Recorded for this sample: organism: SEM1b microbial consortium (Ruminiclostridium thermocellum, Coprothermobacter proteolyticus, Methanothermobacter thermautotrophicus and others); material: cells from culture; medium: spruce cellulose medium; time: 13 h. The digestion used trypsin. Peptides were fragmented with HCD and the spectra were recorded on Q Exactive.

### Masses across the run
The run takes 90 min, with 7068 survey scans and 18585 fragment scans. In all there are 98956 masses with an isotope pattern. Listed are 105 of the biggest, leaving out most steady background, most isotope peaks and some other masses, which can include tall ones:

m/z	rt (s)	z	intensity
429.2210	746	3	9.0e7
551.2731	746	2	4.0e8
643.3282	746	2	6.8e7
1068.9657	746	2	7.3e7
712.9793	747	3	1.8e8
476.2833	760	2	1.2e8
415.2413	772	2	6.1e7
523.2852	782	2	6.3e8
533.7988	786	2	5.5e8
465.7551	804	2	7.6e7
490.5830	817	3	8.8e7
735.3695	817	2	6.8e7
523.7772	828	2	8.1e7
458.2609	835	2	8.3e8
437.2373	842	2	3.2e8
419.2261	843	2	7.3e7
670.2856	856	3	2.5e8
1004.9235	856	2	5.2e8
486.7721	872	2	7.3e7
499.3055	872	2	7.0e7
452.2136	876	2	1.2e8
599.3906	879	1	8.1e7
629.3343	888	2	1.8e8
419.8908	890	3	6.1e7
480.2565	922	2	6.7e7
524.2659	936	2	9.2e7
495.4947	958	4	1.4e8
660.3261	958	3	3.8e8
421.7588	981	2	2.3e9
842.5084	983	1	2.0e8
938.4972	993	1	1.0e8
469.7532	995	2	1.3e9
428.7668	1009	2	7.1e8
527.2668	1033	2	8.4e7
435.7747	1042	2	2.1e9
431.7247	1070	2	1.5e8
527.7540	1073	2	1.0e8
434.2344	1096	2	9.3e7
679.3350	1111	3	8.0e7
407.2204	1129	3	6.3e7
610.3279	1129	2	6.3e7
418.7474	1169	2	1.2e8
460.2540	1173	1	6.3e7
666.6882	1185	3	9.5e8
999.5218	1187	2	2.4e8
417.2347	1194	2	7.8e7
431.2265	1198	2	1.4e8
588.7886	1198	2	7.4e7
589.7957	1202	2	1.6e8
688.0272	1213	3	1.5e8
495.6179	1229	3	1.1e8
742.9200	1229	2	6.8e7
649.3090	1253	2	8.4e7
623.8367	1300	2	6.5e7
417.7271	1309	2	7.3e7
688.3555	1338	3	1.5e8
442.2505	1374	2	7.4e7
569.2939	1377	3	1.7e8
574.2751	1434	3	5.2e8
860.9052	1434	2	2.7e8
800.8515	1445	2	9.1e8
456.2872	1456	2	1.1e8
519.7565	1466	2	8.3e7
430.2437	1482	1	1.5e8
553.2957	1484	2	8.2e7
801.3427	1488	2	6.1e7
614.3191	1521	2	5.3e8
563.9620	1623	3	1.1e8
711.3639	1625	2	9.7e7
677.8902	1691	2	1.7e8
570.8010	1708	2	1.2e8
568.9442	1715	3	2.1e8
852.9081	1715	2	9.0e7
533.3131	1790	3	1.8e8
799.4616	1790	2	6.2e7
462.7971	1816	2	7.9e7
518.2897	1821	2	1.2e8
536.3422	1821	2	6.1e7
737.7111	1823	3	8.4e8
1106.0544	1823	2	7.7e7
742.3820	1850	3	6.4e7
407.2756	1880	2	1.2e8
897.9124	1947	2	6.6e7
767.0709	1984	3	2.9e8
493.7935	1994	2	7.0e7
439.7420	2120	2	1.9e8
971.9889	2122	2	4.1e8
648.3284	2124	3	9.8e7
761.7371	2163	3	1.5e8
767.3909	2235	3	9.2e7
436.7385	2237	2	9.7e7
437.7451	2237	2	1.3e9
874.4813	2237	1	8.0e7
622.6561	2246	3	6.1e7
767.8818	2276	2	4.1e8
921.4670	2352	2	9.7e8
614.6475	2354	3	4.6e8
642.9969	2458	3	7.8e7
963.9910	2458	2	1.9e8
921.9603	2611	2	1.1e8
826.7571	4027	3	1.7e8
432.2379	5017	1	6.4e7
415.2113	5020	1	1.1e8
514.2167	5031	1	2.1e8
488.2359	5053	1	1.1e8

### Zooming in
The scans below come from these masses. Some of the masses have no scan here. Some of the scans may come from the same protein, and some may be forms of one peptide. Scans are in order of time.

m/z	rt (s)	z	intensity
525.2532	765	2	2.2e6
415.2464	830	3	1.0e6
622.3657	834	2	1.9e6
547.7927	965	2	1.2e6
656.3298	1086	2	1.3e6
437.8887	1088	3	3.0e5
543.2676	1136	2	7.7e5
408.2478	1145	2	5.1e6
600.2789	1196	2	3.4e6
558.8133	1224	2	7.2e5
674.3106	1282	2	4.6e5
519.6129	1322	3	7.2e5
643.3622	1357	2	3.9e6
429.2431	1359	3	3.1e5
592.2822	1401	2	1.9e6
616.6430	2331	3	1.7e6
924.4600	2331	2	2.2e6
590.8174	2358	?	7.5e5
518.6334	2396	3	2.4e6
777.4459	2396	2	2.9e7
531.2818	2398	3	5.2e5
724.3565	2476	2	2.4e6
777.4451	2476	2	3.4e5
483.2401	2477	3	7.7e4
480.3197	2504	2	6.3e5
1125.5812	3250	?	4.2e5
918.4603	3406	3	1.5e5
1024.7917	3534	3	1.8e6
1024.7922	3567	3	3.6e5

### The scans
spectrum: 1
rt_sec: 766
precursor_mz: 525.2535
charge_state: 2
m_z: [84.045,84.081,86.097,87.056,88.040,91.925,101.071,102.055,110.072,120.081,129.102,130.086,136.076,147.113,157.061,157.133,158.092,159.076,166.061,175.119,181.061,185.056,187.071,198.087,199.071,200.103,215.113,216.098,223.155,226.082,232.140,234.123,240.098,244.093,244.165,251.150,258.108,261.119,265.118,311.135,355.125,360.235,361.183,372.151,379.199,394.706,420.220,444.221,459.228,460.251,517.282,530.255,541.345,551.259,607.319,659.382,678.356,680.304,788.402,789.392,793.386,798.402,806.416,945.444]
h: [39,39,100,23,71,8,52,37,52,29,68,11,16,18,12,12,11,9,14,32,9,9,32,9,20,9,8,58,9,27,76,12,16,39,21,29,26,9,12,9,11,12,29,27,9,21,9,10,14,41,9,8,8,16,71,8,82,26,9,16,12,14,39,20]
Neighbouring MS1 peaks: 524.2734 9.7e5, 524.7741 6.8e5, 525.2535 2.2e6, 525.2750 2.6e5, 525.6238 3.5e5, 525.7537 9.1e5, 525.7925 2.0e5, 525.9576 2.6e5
Peptide matches:
* NEQAFVEGR [0.99]
Annotation: immonium E-H2O 84.045, a1 87.056, immonium Q 101.071, immonium E 102.055, immonium F 120.081, y1-NH3 158.092, EG-CO internal 159.076, y1 175.119, EG internal 187.071, QA internal 200.103, y2-NH3 215.113, a2 216.098, b2-H2O 226.082, y2 232.140, EQ-H2O internal 240.098, b2 244.093, EQ internal 258.108, b3-NH3 355.125, y3 361.183, b3 372.151, y7-H2O²⁺ 394.706, y8-H2O²⁺ 459.228, y4 460.251, y5 607.319, y6 678.356, y7-H2O 788.402, y7-NH3 789.392, y7 806.416

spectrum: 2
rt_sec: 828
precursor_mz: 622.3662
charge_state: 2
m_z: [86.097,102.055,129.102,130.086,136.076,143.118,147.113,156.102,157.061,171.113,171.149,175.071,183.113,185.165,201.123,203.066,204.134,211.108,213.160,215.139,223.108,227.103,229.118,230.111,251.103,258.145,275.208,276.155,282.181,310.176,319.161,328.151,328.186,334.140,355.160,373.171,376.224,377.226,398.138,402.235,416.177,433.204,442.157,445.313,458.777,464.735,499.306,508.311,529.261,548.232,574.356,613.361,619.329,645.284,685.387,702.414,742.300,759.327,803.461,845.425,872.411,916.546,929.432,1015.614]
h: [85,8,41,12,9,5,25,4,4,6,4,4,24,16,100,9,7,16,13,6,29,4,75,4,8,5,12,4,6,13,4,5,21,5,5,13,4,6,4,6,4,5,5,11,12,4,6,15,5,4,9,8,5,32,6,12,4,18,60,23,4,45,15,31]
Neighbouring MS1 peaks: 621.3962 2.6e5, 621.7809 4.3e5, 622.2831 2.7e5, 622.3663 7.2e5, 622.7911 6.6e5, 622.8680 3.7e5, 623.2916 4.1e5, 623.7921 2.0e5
Peptide matches:
* EVVLTQEGLKK [0.99]
Annotation: immonium L/I 86.097, a1 102.055, y1-H2O 129.102, y1-NH3 130.086, GL-CO internal 143.118, y1 147.113, GL internal 171.113, VL-CO internal 185.165, a2 201.123, b2-H2O 211.108, VL internal 213.160, LT internal 215.139, b2 229.118, TQ internal 230.111, y2 275.208, b3-H2O 310.176, b3 328.186, y7²⁺ 402.235, TQEG internal 416.177, y4 445.313, y8²⁺ 458.777, y9-H2O²⁺ 499.306, y9²⁺ 508.311, y5 574.356, precursor-H2O²⁺ 613.361, y6-NH3 685.387, y6 702.414, y7 803.461, y8 916.546, y9 1015.614

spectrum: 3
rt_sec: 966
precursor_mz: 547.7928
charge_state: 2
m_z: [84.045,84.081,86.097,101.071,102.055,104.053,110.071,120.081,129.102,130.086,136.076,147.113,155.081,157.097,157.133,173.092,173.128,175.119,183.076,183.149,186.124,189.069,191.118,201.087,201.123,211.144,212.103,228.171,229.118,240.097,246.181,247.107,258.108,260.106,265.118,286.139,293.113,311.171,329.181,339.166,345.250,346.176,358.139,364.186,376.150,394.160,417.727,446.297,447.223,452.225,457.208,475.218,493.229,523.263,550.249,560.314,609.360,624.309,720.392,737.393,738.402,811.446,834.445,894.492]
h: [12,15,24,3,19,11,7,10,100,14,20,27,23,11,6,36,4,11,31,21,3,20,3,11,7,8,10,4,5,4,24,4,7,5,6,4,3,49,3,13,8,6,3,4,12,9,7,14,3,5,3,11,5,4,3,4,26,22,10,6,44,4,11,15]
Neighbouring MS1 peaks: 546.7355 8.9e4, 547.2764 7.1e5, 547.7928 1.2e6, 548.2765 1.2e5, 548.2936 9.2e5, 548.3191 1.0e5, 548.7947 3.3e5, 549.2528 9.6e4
Peptide matches: not identified
Some peaks fit a peptide that may have been co-isolated: MGAPITAYNR [z=2] - y1 175.119, b2 189.069, b3 260.106, y3 452.225, y4 523.263, y5 624.309, y6 737.393, y7 834.445

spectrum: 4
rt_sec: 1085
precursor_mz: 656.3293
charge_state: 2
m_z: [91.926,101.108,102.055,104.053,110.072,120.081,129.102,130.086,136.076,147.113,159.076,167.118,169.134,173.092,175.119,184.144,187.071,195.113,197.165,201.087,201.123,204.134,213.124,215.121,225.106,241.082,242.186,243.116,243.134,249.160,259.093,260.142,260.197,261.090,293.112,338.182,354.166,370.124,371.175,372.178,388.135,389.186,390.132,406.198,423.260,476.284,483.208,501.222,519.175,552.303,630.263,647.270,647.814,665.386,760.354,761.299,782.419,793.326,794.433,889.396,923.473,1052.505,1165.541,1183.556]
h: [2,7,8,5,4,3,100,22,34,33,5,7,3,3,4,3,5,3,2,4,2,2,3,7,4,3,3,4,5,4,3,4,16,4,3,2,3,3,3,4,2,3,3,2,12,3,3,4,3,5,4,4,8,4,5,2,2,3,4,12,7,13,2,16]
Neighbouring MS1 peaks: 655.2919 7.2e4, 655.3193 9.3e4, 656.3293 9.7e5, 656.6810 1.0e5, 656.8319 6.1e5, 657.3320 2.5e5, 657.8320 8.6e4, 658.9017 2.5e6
Peptide matches:
* KMEEELEYLK [0.99]
Annotation: a1 101.108, immonium E 102.055, immonium M 104.053, y1-H2O 129.102, y1-NH3 130.086, immonium Y 136.076, y1 147.113, EE-H2O internal 241.082, y2-H2O 242.186, b2-NH3 243.116, EL internal 243.134, EE internal 259.093, b2 260.142, y2 260.197, ME internal 261.090, EY internal 293.112, EEL-H2O internal 354.166, EEE-H2O internal 370.124, b3-H2O 371.175, EEL internal 372.178, EEE internal 388.135, b3 389.186, MEE internal 390.132, LEY internal 406.198, y3 423.260, EEEL internal 501.222, MEEE internal 519.175, y4 552.303, b5 647.270, precursor-NH3²⁺ 647.814, y5 665.386, b6 760.354, y6 794.433, b7 889.396, y7 923.473, y8 1052.505, b9 1165.541, y9 1183.556

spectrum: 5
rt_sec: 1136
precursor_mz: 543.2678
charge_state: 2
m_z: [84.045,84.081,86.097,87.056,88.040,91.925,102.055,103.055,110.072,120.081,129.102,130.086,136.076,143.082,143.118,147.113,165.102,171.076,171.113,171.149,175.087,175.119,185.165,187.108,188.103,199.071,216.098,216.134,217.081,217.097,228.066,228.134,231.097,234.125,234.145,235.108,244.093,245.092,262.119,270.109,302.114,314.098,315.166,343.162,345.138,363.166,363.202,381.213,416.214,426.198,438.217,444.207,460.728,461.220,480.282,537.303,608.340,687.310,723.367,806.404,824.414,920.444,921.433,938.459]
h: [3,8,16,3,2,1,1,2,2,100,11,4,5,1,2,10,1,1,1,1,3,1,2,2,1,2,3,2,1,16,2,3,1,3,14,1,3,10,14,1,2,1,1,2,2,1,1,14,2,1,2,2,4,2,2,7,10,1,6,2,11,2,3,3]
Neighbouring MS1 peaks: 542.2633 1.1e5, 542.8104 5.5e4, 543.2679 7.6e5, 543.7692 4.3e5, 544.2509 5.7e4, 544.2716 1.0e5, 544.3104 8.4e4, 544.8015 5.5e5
Peptide matches:
* FNTDAGVFSK [0.99]
Annotation: immonium K-NH3 84.081, immonium N 87.056, immonium D 88.040, immonium F 120.081, y1-H2O 129.102, y1-NH3 130.086, y1 147.113, NT-CO internal 188.103, TD-H2O internal 199.071, NT internal 216.098, y2-H2O 216.134, TD internal 217.081, FS-H2O internal 217.097, AGV internal 228.134, a2 234.125, y2 234.145, FS internal 235.108, DAG internal 244.093, b2-NH3 245.092, b2 262.119, DAGV internal 343.162, TDAG internal 345.138, b3 363.166, y3-H2O 363.202, y3 381.213, y9-H2O²⁺ 460.728, y9-NH3²⁺ 461.220, y4 480.282, y5 537.303, y6 608.340, b7-H2O 687.310, y7 723.367, y8-H2O 806.404, y8 824.414, y9-H2O 920.444, y9-NH3 921.433, y9 938.459

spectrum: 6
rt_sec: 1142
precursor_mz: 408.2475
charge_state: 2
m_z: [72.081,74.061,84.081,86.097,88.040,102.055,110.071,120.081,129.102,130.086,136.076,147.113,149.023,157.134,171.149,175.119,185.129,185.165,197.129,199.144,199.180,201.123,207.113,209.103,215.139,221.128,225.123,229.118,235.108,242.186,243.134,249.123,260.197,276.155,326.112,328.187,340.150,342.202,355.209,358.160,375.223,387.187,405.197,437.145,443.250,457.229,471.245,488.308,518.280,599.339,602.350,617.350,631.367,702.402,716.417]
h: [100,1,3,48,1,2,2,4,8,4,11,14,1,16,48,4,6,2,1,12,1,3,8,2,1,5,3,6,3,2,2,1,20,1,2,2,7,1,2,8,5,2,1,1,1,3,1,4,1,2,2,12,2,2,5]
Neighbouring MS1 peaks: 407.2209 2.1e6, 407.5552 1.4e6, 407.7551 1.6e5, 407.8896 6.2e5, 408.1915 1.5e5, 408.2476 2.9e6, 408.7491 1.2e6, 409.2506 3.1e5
Peptide matches:
* IALLEEK [0.99]
Annotation: immonium K-NH3 84.081, immonium L/I 86.097, immonium E 102.055, y1-H2O 129.102, y1-NH3 130.086, y1 147.113, a2 157.134, b2 185.129, y2 276.155, y3-H2O 387.187, y3 405.197, y4 518.280, y5 631.367, y6 702.402

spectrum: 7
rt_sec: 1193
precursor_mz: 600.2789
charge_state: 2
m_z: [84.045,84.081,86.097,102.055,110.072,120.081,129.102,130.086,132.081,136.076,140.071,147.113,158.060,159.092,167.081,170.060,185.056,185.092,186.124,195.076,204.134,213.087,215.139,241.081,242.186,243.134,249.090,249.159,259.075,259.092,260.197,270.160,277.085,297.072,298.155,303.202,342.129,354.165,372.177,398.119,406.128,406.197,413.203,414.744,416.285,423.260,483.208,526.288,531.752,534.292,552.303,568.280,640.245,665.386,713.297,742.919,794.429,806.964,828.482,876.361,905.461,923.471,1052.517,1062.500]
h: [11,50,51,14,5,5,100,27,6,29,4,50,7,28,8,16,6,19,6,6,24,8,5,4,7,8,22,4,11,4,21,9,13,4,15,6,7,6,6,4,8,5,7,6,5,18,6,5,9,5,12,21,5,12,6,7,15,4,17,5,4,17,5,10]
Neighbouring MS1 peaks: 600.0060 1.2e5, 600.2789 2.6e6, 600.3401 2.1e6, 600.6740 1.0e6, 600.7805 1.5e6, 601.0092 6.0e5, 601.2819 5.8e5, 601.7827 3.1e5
Relative to scan 4, this peptide measures about 112.10 Da lighter. The peaks in common include that scan's y1, y2, y3, y4, y5, y6, y7 and y8. Moved by the same mass: scan 4's b3 to 277.085 (b2 here).
Peptide matches:
* M(ox)EEELEYLK [0.99]
Annotation: immonium E-H2O 84.045, immonium K-NH3 84.081, immonium L/I 86.097, immonium E 102.055, y1-H2O 129.102, y1-NH3 130.086, immonium Y 136.076, y1 147.113, b2-CH4SO 213.087, y2-H2O 242.186, a2 249.090, b2-H2O 259.075, y2 260.197, b2 277.085, b3-CH4SO 342.129, EEL-H2O internal 354.165, EEL internal 372.177, b3 406.128, LEY internal 406.197, y3 423.260, y4-H2O 534.292, y4 552.303, precursor-CH4SO²⁺ 568.280, y5 665.386, b6-CH4SO 713.297, y6 794.429, b7-CH4SO 876.361, y7-H2O 905.461, y7 923.471, y8 1052.517

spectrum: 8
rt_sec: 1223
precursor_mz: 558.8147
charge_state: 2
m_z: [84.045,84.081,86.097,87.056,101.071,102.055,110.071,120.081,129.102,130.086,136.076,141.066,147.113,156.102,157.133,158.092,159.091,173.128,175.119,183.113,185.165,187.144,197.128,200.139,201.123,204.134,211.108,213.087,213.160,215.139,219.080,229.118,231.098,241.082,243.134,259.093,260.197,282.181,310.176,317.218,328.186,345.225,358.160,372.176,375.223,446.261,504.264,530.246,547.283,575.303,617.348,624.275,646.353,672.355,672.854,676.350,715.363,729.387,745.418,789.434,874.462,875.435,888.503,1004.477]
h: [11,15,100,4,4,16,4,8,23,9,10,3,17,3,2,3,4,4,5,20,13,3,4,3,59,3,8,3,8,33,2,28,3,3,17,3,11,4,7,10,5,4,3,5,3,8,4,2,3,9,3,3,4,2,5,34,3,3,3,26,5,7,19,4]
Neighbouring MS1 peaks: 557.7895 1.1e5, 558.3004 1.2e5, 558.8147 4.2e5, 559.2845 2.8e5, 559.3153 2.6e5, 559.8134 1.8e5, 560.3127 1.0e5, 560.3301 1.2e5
Relative to scan 2, this peptide measures about 127.10 Da lighter. The peaks in common include scan 2's b2, b3 and y1. Moved by the same mass: that scan's y6 to 575.303 (y5 here), y7 to 676.350 (y6 here), y8 to 789.434 (y7 here), y9 to 888.503 (y8 here).
Peptide matches:
* EVVLTQ(deam)EGLK [0.99]
Annotation: immonium E-H2O 84.045, immonium K-NH3 84.081, immonium L/I 86.097, a1 102.055, y1-H2O 129.102, y1-NH3 130.086, y1 147.113, VL-CO internal 185.165, LT-CO internal 187.144, LT-H2O internal 197.128, a2 201.123, b2-H2O 211.108, TQ(deam)-H2O internal 213.087, VL internal 213.160, LT internal 215.139, b2 229.118, TQ(deam) internal 231.098, Q(deam)E-H2O internal 241.082, Q(deam)E internal 259.093, y2 260.197, b3-H2O 310.176, y3 317.218, b3 328.186, y4 446.261, y5 575.303, y6 676.350, y7 789.434, y8 888.503

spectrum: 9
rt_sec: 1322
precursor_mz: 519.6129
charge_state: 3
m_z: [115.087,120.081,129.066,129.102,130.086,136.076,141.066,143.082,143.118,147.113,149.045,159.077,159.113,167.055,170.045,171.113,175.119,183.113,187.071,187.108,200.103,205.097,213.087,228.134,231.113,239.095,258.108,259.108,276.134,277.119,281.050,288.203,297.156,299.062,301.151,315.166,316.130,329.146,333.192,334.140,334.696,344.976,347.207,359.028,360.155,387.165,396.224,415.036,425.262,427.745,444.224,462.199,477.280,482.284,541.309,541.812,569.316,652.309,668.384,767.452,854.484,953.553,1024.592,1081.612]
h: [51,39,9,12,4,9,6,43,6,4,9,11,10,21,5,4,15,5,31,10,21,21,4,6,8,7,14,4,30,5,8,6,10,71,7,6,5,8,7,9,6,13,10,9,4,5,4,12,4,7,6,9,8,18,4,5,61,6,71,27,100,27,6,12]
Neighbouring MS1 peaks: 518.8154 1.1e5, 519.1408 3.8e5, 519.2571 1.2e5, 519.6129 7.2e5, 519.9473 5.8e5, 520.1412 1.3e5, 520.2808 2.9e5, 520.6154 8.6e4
Peptide matches:
* AAGEFGAVSVVSGHIR [0.99]
Annotation: a2 115.087, immonium F 120.081, AG internal 129.066, b2 143.082, AV-CO internal 143.118, GE-CO internal 159.077, VS-CO internal 159.113, AV internal 171.113, y1 175.119, GE internal 187.071, VS internal 187.108, b3 200.103, FG internal 205.097, GAV internal 228.134, AGE internal 258.108, EF-H2O internal 259.108, FGA internal 276.134, EF internal 277.119, y2 288.203, a4 301.151, GAVS internal 315.166, GEF-H2O internal 316.130, b4 329.146, GEF internal 334.140, y6²⁺ 334.696, y3 425.262, y8²⁺ 427.745, y9²⁺ 477.280, y4 482.284, y11²⁺ 541.309, y11²⁺+i 541.812, y5 569.316, y6 668.384, y7 767.452, y8 854.484, y9 953.553, y10 1024.592, y11 1081.612

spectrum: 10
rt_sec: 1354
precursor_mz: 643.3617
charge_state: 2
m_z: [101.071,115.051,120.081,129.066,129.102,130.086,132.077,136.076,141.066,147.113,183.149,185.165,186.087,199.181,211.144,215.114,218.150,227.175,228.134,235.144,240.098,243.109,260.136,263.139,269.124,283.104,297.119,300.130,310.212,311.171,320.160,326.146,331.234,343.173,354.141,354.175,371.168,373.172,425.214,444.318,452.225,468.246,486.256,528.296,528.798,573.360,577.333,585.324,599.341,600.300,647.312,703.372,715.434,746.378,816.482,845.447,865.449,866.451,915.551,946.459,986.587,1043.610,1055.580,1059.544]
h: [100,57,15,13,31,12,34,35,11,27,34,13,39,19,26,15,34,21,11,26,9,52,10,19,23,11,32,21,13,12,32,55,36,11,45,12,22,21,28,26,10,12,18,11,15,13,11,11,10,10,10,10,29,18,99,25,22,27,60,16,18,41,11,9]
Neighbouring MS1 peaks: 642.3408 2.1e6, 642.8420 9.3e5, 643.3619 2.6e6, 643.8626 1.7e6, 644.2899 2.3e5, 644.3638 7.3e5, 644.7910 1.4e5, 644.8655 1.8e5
Peptide matches:
* GGQGAVTAAEILAK [0.99]
Annotation: immonium Q 101.071, b2 115.051, GA internal 129.066, y1-H2O 129.102, y1-NH3 130.086, y1 147.113, GQ internal 186.087, IL-CO internal 199.181, a3 215.114, y2 218.150, IL internal 227.175, GAV internal 228.134, b3 243.109, b4-NH3 283.104, b4 300.130, y3 331.234, a5 343.173, b5-NH3 354.141, b5 371.168, TAAE internal 373.172, y4 444.318, b6-H2O 452.225, y5 573.360, y12-H2O²⁺ 577.333, y7 715.434, y8 816.482, y9 915.551, y10 986.587, y11 1043.610

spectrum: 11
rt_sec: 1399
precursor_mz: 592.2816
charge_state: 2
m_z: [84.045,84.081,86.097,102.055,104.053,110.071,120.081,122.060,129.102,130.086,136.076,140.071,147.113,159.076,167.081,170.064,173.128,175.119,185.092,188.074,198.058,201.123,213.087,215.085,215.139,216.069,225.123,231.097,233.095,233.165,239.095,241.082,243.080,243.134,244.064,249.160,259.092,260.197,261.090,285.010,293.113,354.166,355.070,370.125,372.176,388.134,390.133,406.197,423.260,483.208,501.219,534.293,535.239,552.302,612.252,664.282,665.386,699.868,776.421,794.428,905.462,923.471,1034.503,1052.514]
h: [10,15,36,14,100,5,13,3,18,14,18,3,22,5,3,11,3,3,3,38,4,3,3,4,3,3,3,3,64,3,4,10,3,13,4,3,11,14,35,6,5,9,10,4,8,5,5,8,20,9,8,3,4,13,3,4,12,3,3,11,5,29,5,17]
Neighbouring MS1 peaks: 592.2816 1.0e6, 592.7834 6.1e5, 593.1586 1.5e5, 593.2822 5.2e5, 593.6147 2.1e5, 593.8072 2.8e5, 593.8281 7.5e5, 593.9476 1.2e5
Compared with scan 7, this peptide measures about 15.99 Da lighter. Recurring here: scan 7's y1, y2, y3, y4, y5, y6, y7 and y8. Shifted by that mass: scan 7's b2 to 261.090, b3 to 390.133.
Peptide matches:
* MEEELEYLK [0.99]
Annotation: immonium E-H2O 84.045, immonium K-NH3 84.081, immonium L/I 86.097, immonium E 102.055, immonium M 104.053, y1-H2O 129.102, y1-NH3 130.086, immonium Y 136.076, y1 147.113, EL-CO internal 215.139, EL-H2O internal 225.123, EE-CO internal 231.097, a2 233.095, EE-H2O internal 241.082, b2-H2O 243.080, EL internal 243.134, EE internal 259.092, y2 260.197, b2 261.090, EY internal 293.113, EEL-H2O internal 354.166, EEE-H2O internal 370.125, EEL internal 372.176, EEE internal 388.134, b3 390.133, LEY internal 406.197, y3 423.260, EEEL internal 501.219, y4-H2O 534.293, ELEY internal 535.239, y4 552.302, y5 665.386, y6-H2O 776.421, y6 794.428, y7-H2O 905.462, y7 923.471, y8-H2O 1034.503, y8 1052.514

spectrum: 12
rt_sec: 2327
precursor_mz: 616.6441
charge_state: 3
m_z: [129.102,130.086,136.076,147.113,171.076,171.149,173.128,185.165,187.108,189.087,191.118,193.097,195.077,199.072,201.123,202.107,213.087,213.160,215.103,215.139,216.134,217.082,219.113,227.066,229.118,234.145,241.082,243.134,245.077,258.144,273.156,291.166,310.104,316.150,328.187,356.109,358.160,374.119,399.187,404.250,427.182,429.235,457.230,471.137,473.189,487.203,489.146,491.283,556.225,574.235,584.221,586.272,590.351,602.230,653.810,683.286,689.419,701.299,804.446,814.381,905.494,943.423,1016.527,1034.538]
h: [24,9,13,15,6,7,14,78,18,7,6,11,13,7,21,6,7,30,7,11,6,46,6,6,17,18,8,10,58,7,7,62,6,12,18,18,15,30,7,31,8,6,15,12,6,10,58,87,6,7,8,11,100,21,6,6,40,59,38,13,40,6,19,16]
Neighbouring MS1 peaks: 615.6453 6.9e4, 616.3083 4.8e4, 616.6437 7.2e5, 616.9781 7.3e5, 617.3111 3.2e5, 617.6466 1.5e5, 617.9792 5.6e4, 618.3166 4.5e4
Peptide matches:
* VIDEEDIQ(deam)TDVVSIGSK [0.98]
Annotation: y1-H2O 129.102, y1-NH3 130.086, y1 147.113, SI-CO internal 173.128, a2 185.165, VS internal 187.108, TD-CO internal 189.087, TD-H2O internal 199.072, SI internal 201.123, b2 213.160, DV internal 215.103, IQ(deam)-CO internal 215.139, y2-H2O 216.134, TD internal 217.082, DE-H2O internal 227.066, ID internal 229.118, y2 234.145, IQ(deam) internal 243.134, DE internal 245.077, SIG internal 258.144, y3-H2O 273.156, y3 291.166, TDV internal 316.150, b3 328.187, DEE-H2O internal 356.109, IDE internal 358.160, DEE internal 374.119, y4 404.250, a4 429.235, b4 457.230, IDEE internal 487.203, DEED internal 489.146, y5 491.283, b5 586.272, y6 590.351, b6-H2O 683.286, y7 689.419, b6 701.299, y8 804.446, b7 814.381, y9 905.494, b8 943.423, y10-H2O 1016.527, y10 1034.538

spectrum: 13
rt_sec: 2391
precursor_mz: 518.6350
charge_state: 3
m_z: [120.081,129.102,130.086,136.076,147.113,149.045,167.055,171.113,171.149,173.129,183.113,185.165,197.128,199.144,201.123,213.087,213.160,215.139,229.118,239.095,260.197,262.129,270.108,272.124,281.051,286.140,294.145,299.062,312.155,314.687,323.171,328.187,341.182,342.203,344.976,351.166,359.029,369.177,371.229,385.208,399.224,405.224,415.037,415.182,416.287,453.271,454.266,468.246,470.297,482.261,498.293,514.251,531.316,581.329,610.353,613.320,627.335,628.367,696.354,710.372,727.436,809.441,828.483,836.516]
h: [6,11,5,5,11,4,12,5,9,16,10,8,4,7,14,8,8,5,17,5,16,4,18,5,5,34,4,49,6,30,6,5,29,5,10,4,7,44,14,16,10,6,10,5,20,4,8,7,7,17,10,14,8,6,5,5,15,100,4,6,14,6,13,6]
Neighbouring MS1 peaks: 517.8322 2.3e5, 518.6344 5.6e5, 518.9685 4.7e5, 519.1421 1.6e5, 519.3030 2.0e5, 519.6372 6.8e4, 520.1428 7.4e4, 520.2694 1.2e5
Peptide matches:
* IGDIVEVTVPDGVIK [0.90]
Annotation: y1-H2O 129.102, y1-NH3 130.086, y1 147.113, b2 171.113, y2 260.197, PDG internal 270.108, DGV internal 272.124, b3 286.140, VPD internal 312.155, y6²⁺ 314.687, DIV internal 328.187, IVE internal 342.203, VPDG internal 369.177, a4 371.229, GDIV internal 385.208, b4 399.224, y4 416.287, a5 470.297, PDGVI internal 482.261, b5 498.293, y5 531.316, y6-H2O 610.353, b6 627.335, y6 628.367, y7 727.436, b8-H2O 809.441, y8 828.483

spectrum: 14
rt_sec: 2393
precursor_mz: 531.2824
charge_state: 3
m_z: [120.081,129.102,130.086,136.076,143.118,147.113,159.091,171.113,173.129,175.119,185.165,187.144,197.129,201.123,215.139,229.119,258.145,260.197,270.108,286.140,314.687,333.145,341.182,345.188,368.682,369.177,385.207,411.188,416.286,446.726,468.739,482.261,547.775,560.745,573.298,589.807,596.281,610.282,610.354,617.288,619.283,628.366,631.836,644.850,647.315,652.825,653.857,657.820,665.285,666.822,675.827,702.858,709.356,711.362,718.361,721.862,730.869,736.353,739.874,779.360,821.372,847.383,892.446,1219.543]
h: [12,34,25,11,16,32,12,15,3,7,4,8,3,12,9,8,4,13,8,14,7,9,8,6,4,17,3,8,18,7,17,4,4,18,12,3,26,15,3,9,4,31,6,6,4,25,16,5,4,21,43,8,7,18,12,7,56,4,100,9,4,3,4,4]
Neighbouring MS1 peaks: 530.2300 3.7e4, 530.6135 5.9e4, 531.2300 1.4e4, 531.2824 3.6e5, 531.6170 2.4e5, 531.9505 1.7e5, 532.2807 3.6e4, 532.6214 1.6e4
Relative to scan 13, this peptide measures about 37.94 Da heavier. Shared peaks include that scan's b2, b3, y1, y2, y4, y6 and y6²⁺. Shifted by that mass: that scan's b6 to 665.285.
Peptide matches:
* IGDIVEVTVPDGVIK with a calcium ion in place of two protons (+37.947 Da) (unlocalised) [0.90]
Annotation: y1-H2O 129.102, y1-NH3 130.086, a2 143.118, y1 147.113, b2 171.113, VT-CO internal 173.129, VP internal 197.129, VT internal 201.123, DI internal 229.119, a3 258.145, y2 260.197, PDG internal 270.108, b3 286.140, y6²⁺ 314.687, VPDG internal 369.177, GDIV internal 385.207, y4 416.286, PDGVI internal 482.261, y10²⁺ 547.775, y6-H2O 610.354, y6 628.366, y12-H2O²⁺ 644.850, y12²⁺ 653.857, b6 665.285, y13²⁺ 711.362, y14-H2O²⁺ 730.869, y14²⁺ 739.874, b8-H2O 847.383

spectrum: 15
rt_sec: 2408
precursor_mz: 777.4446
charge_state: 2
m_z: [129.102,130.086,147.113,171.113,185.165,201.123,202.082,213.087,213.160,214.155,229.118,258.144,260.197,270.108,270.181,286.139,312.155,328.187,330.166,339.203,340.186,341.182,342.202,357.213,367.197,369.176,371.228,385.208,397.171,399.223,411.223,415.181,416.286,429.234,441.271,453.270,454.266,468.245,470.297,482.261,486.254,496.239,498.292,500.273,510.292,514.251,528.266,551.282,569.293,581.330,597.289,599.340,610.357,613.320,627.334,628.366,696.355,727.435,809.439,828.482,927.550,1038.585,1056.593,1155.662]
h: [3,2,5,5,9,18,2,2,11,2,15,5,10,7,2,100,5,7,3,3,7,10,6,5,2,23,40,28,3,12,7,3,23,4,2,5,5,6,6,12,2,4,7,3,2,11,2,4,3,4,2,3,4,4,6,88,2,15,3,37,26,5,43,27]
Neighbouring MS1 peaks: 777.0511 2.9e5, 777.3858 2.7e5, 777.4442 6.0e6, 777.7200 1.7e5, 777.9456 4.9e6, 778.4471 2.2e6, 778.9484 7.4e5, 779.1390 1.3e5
Same neutral mass as scan 13, at another charge and at about the same time. Recurring here: scan 13's b5, b6, y1, y2, y4, y6, y7 and y8.
Peptide matches:
* IGDIVEVTVPDGVIK [0.99]
Annotation: y1-H2O 129.102, y1-NH3 130.086, y1 147.113, b2 171.113, IV-CO internal 185.165, VT internal 201.123, PD internal 213.087, IV internal 213.160, DI internal 229.118, a3 258.144, y2 260.197, PDG internal 270.108, GVI internal 270.181, b3 286.139, VPD internal 312.155, DIV internal 328.187, EVT internal 330.166, IVE internal 342.202, VPDG internal 369.176, a4 371.228, GDIV internal 385.208, b4 399.223, y4 416.286, VEVT internal 429.234, IVEV internal 441.271, a5 470.297, PDGVI internal 482.261, b5 498.292, a6 599.340, y6-H2O 610.357, b6 627.334, y6 628.366, y7 727.435, b8-H2O 809.439, y8 828.482, y9 927.550, y10-H2O 1038.585, y10 1056.593, y11 1155.662

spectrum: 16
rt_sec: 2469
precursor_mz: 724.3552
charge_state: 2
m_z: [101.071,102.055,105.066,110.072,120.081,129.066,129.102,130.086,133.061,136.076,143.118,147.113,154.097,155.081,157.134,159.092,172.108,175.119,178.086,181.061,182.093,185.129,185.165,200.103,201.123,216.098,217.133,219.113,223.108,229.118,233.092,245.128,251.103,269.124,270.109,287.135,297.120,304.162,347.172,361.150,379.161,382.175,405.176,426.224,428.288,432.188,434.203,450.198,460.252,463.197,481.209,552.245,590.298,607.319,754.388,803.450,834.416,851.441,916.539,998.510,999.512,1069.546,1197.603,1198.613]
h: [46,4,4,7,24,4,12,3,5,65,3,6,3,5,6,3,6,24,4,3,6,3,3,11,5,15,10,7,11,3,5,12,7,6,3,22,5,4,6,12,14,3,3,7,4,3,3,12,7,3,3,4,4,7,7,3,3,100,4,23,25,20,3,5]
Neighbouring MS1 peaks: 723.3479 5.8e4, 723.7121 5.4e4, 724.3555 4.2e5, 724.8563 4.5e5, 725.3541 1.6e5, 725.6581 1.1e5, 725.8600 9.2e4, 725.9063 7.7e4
Peptide matches:
* YSQAFPFFGVER [0.99]
Annotation: immonium Q 101.071, immonium E 102.055, immonium F 120.081, immonium Y 136.076, QA-CO internal 172.108, y1 175.119, QA internal 200.103, VE-CO internal 201.123, SQ internal 216.098, FP-CO internal 217.133, AF internal 219.113, a2 223.108, VE internal 229.118, b2-H2O 233.092, FP internal 245.128, b2 251.103, y2-NH3 287.135, y2 304.162, QAF internal 347.172, b3-H2O 361.150, b3 379.161, y7²⁺ 426.224, b4-H2O 432.188, SQAF internal 434.203, b4 450.198, y4 460.252, y5-NH3 590.298, y5 607.319, y6 754.388, y7-NH3 834.416, y7 851.441, y8 998.510, y8+i 999.512, y9 1069.546, y10 1197.603

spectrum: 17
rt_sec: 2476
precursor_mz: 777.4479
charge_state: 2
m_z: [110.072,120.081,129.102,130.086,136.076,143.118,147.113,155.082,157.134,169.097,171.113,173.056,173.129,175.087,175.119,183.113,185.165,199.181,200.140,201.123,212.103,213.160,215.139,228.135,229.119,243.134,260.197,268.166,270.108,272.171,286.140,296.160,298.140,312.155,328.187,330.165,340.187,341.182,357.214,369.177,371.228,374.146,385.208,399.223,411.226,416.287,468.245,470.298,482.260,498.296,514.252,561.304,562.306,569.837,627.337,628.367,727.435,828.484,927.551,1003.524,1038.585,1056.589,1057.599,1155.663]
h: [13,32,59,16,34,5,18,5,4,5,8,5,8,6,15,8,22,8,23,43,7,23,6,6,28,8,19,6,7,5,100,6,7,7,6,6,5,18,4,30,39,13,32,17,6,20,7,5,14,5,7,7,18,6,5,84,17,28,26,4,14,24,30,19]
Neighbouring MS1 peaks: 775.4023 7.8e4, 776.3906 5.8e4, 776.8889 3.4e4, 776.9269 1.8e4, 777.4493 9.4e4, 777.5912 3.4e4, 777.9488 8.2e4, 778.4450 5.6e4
The same neutral mass as scan 13, in a different charge state. The peaks in common include that scan's b5, b6, y1, y2, y4, y6, y7 and y8.
Peptide matches:
* IGDIVEVTVPDGVIK [0.99]
Annotation: y1-H2O 129.102, y1-NH3 130.086, a2 143.118, y1 147.113, b2 171.113, y2 260.197, PDG internal 270.108, b3 286.140, VPD internal 312.155, DIV internal 328.187, EVT internal 330.165, VPDG internal 369.177, a4 371.228, GDIV internal 385.208, b4 399.223, y4 416.287, a5 470.298, PDGVI internal 482.260, b5 498.296, b6 627.337, y6 628.367, y7 727.435, y8 828.484, y9 927.551, y10-H2O 1038.585, y10 1056.589, y10+i 1057.599, y11 1155.663

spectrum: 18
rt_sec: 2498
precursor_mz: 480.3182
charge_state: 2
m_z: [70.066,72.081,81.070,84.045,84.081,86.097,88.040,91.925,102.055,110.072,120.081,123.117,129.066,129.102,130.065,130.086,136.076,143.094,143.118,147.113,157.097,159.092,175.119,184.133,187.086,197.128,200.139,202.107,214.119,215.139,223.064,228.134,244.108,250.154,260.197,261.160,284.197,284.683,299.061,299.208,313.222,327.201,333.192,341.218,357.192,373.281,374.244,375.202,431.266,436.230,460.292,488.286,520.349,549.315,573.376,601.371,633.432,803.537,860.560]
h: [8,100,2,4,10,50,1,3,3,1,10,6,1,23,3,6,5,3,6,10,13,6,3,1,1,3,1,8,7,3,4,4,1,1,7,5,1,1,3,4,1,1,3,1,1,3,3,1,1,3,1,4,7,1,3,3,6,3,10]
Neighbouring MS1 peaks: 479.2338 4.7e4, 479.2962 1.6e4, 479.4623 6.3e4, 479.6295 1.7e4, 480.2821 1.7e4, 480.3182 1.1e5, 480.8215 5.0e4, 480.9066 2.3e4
Peptide matches:
* VGGIIFLLK [0.99]
Annotation: immonium V 72.081, immonium K-NH3 84.081, immonium L/I 86.097, immonium F 120.081, a2 129.102, y1-NH3 130.086, y1 147.113, b2 157.097, b3 214.119, GGI internal 228.134, y2 260.197, IF internal 261.160, GII internal 284.197, a4 299.208, b4 327.201, GGII internal 341.218, y3 373.281, IIF internal 374.244, GIIF internal 431.266, y4 520.349, y5 633.432, y7 803.537, y8 860.560

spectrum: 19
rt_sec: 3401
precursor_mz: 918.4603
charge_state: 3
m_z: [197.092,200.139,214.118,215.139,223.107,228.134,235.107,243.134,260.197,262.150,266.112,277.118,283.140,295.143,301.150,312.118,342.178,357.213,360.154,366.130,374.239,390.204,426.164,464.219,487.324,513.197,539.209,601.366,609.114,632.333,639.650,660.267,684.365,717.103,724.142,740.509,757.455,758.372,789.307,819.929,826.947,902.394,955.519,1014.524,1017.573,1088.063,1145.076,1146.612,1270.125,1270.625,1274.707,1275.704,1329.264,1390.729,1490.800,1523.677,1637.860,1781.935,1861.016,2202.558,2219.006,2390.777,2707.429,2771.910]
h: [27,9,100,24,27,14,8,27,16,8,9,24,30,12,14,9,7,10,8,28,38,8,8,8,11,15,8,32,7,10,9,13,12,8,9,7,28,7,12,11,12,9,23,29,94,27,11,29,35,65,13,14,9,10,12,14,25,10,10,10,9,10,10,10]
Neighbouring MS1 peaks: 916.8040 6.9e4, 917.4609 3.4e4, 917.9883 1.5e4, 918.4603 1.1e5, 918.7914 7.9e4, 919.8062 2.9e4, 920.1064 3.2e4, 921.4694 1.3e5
Peptide matches:
* NVSYDFFELFTDKEPYGVNINLK as its M+1 isotope [0.99]
Annotation: b2-NH3 197.092, NI-CO internal 200.139, b2 214.118, EL-CO internal 215.139, NI internal 228.134, EL internal 243.134, y2 260.197, FE internal 277.118, b3-H2O 283.140, FF internal 295.143, b3 301.150, NIN internal 342.178, y3-NH3 357.213, SYD internal 366.130, y3 374.239, FEL internal 390.204, YDF internal 426.164, b4 464.219, y4 487.324, SYDF internal 513.197, DFFE internal 539.209, y5 601.366, y7 757.455, y9 1017.573, y19²⁺ 1145.076, y10 1146.612, y21²⁺ 1270.125, y21²⁺+i 1270.625, y11 1274.707, y11+i 1275.704, y14 1637.860

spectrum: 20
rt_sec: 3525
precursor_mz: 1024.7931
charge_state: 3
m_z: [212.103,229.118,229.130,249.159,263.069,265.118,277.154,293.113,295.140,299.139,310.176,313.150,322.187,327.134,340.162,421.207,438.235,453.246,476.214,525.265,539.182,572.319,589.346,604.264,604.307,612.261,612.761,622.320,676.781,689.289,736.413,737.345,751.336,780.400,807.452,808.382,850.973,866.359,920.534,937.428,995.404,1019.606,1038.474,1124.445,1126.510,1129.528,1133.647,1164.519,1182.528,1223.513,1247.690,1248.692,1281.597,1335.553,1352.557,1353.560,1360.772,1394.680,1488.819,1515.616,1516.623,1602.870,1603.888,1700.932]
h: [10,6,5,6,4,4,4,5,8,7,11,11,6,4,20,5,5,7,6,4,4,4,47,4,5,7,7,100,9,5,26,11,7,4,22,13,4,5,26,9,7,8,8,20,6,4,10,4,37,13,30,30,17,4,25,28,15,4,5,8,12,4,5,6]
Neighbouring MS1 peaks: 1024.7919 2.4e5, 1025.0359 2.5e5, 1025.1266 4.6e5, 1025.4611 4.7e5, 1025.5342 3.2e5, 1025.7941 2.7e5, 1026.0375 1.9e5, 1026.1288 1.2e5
Peptide matches:
* VLDM(ox)EFDEEVEYYIVGSTEADPSQYK [0.99]
Annotation: LD internal 229.118, YI-CO internal 249.159, DM(ox) internal 263.069, EY-CO internal 265.118, YI internal 277.154, EY internal 293.113, PSQ-H2O internal 295.140, YY-CO internal 299.139, y2 310.176, PSQ internal 313.150, YY internal 327.134, y3-NH3 421.207, y3 438.235, PSQY internal 476.214, y4 525.265, DM(ox)EF internal 539.182, b5 604.264, y5-H2O 604.307, y5 622.320, y6 737.345, b6 751.336, y7 808.382, b7 866.359, y8 937.428, b8 995.404, y9 1038.474, b9 1124.445, y11-H2O 1164.519, y11 1182.528, b10 1223.513, y12 1281.597, b11 1352.557, b11+i 1353.560, y13 1394.680, b12 1515.616, b12+i 1516.623
Likely also present: SDFPNQINNVLAFPGIFR [z=2] - y2 322.187, y5 589.346, b6 689.289, y6 736.413, y7 807.452, y8 920.534, y9 1019.606, b10 1129.528, y10 1133.647, y11 1247.690, y12 1360.772, y14 1602.870

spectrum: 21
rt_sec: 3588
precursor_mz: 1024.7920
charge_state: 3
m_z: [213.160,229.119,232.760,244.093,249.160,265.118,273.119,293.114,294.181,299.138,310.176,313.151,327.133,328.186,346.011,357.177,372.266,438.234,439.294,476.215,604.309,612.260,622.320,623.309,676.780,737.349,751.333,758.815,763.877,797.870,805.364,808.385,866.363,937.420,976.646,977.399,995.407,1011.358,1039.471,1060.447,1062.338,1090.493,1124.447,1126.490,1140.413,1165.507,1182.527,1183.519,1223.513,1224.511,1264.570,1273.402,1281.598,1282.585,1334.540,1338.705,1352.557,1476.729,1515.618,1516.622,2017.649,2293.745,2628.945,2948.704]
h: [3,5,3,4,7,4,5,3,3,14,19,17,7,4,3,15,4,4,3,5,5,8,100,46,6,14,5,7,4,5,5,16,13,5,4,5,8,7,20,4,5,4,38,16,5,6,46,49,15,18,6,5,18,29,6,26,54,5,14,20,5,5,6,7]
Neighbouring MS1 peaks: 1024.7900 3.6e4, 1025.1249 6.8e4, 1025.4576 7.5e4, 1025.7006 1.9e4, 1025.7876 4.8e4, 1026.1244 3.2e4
The same precursor as scan 20. Recurring here: that scan's y2, y3, y5, y6, y7, y8, y11 and y12.
Peptide matches:
* VLDM(ox)EFDEEVEYYIVGSTEADPSQYK [0.99]
Annotation: b2 213.160, LD internal 229.119, EY-CO internal 265.118, EY internal 293.114, YY-CO internal 299.138, y2 310.176, PSQ internal 313.151, YY internal 327.133, b3 328.186, y3 438.234, PSQY internal 476.215, y5-H2O 604.309, y5 622.320, y6 737.349, b6 751.333, y7 808.385, b7 866.363, y8 937.420, b8-H2O 977.399, b8 995.407, b9-CH4SO 1060.447, b9 1124.447, y11-NH3 1165.507, y11 1182.527, b10 1223.513, b10+i 1224.511, y12-NH3 1264.570, y12 1281.598, b11-H2O 1334.540, b11 1352.557, b12 1515.618, b12+i 1516.622

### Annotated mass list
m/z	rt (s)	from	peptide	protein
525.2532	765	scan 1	NEQAFVEGR	greA
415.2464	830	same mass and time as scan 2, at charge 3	EVVLTQEGLKK	greA
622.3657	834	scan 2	EVVLTQEGLKK	greA
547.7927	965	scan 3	unlabelled	-
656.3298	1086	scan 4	KMEEELEYLK	greA
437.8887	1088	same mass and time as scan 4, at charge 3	KMEEELEYLK	greA
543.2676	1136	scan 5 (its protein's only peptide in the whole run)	FNTDAGVFSK	Methyltransferase small (A3DJK4) (rests on one peptide)
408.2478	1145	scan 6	IALLEEK	greA
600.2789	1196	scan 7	M(ox)EEELEYLK	greA
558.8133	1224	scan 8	EVVLTQ(deam)EGLK	greA
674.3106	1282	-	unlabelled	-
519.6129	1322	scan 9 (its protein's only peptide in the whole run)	AAGEFGAVSVVSGHIR	Sulfate ABC transporter, inner membrane subunit CysW (A3DIF6) (rests on one peptide)
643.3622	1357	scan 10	GGQGAVTAAEILAK	porC
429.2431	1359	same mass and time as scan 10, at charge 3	GGQGAVTAAEILAK	porC
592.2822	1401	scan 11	MEEELEYLK	greA
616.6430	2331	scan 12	VIDEEDIQ(deam)TDVVSIGSK	greA
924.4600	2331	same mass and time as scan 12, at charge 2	VIDEEDIQ(deam)TDVVSIGSK	greA
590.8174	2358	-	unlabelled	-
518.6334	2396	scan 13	IGDIVEVTVPDGVIK	greA
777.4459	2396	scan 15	IGDIVEVTVPDGVIK	greA
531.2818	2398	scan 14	IGDIVEVTVPDGVIK and a calcium ion in place of two protons (+37.947 Da), position not fixed by the fragments	greA
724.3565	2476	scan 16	YSQAFPFFGVER	porC
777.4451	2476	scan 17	IGDIVEVTVPDGVIK	greA
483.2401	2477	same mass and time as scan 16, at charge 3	YSQAFPFFGVER	porC
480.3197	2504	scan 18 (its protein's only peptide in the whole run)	VGGIIFLLK	Peptidase M56 BlaR1 (A3DK43) (rests on one peptide)
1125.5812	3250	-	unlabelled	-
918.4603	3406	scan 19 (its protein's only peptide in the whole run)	NVSYDFFELFTDKEPYGVNINLK as its M+1 isotope	Peptidase M56 BlaR1 (A3DK43) (rests on one peptide)
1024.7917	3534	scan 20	VLDM(ox)EFDEEVEYYIVGSTEADPSQYK	greA
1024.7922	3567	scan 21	VLDM(ox)EFDEEVEYYIVGSTEADPSQYK	greA

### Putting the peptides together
- Scans 1, 2, 4, 6, 7, 8 and 11: 6 peptides of Transcription elongation factor GreA (greA, F4LSX9, Tepidanaerobacter acetatoxydans). These scans cover residues 5-24 and 55-70 of its 158 residues.
- Scans 10 and 16: 2 peptides of Pyruvate synthase subunit PorC (porC, O27772, Methanothermobacter thermautotrophicus). These scans cover residues 10-23 and 31-42 of its 180 residues.
- Scans 12, 13, 14, 15, 17, 20 and 21: 3 peptides of Transcription elongation factor GreA (greA, A3DJG6, Acetivibrio thermocellus). These scans cover residues 77-93, 96-121 and 137-151 of its 159 residues.
- Scans 18 and 19: 2 peptides of Peptidase M56 BlaR1 (Cthe_3127, A3DK43, Acetivibrio thermocellus). These scans cover residues 338-346 and 350-372 of its 462 residues.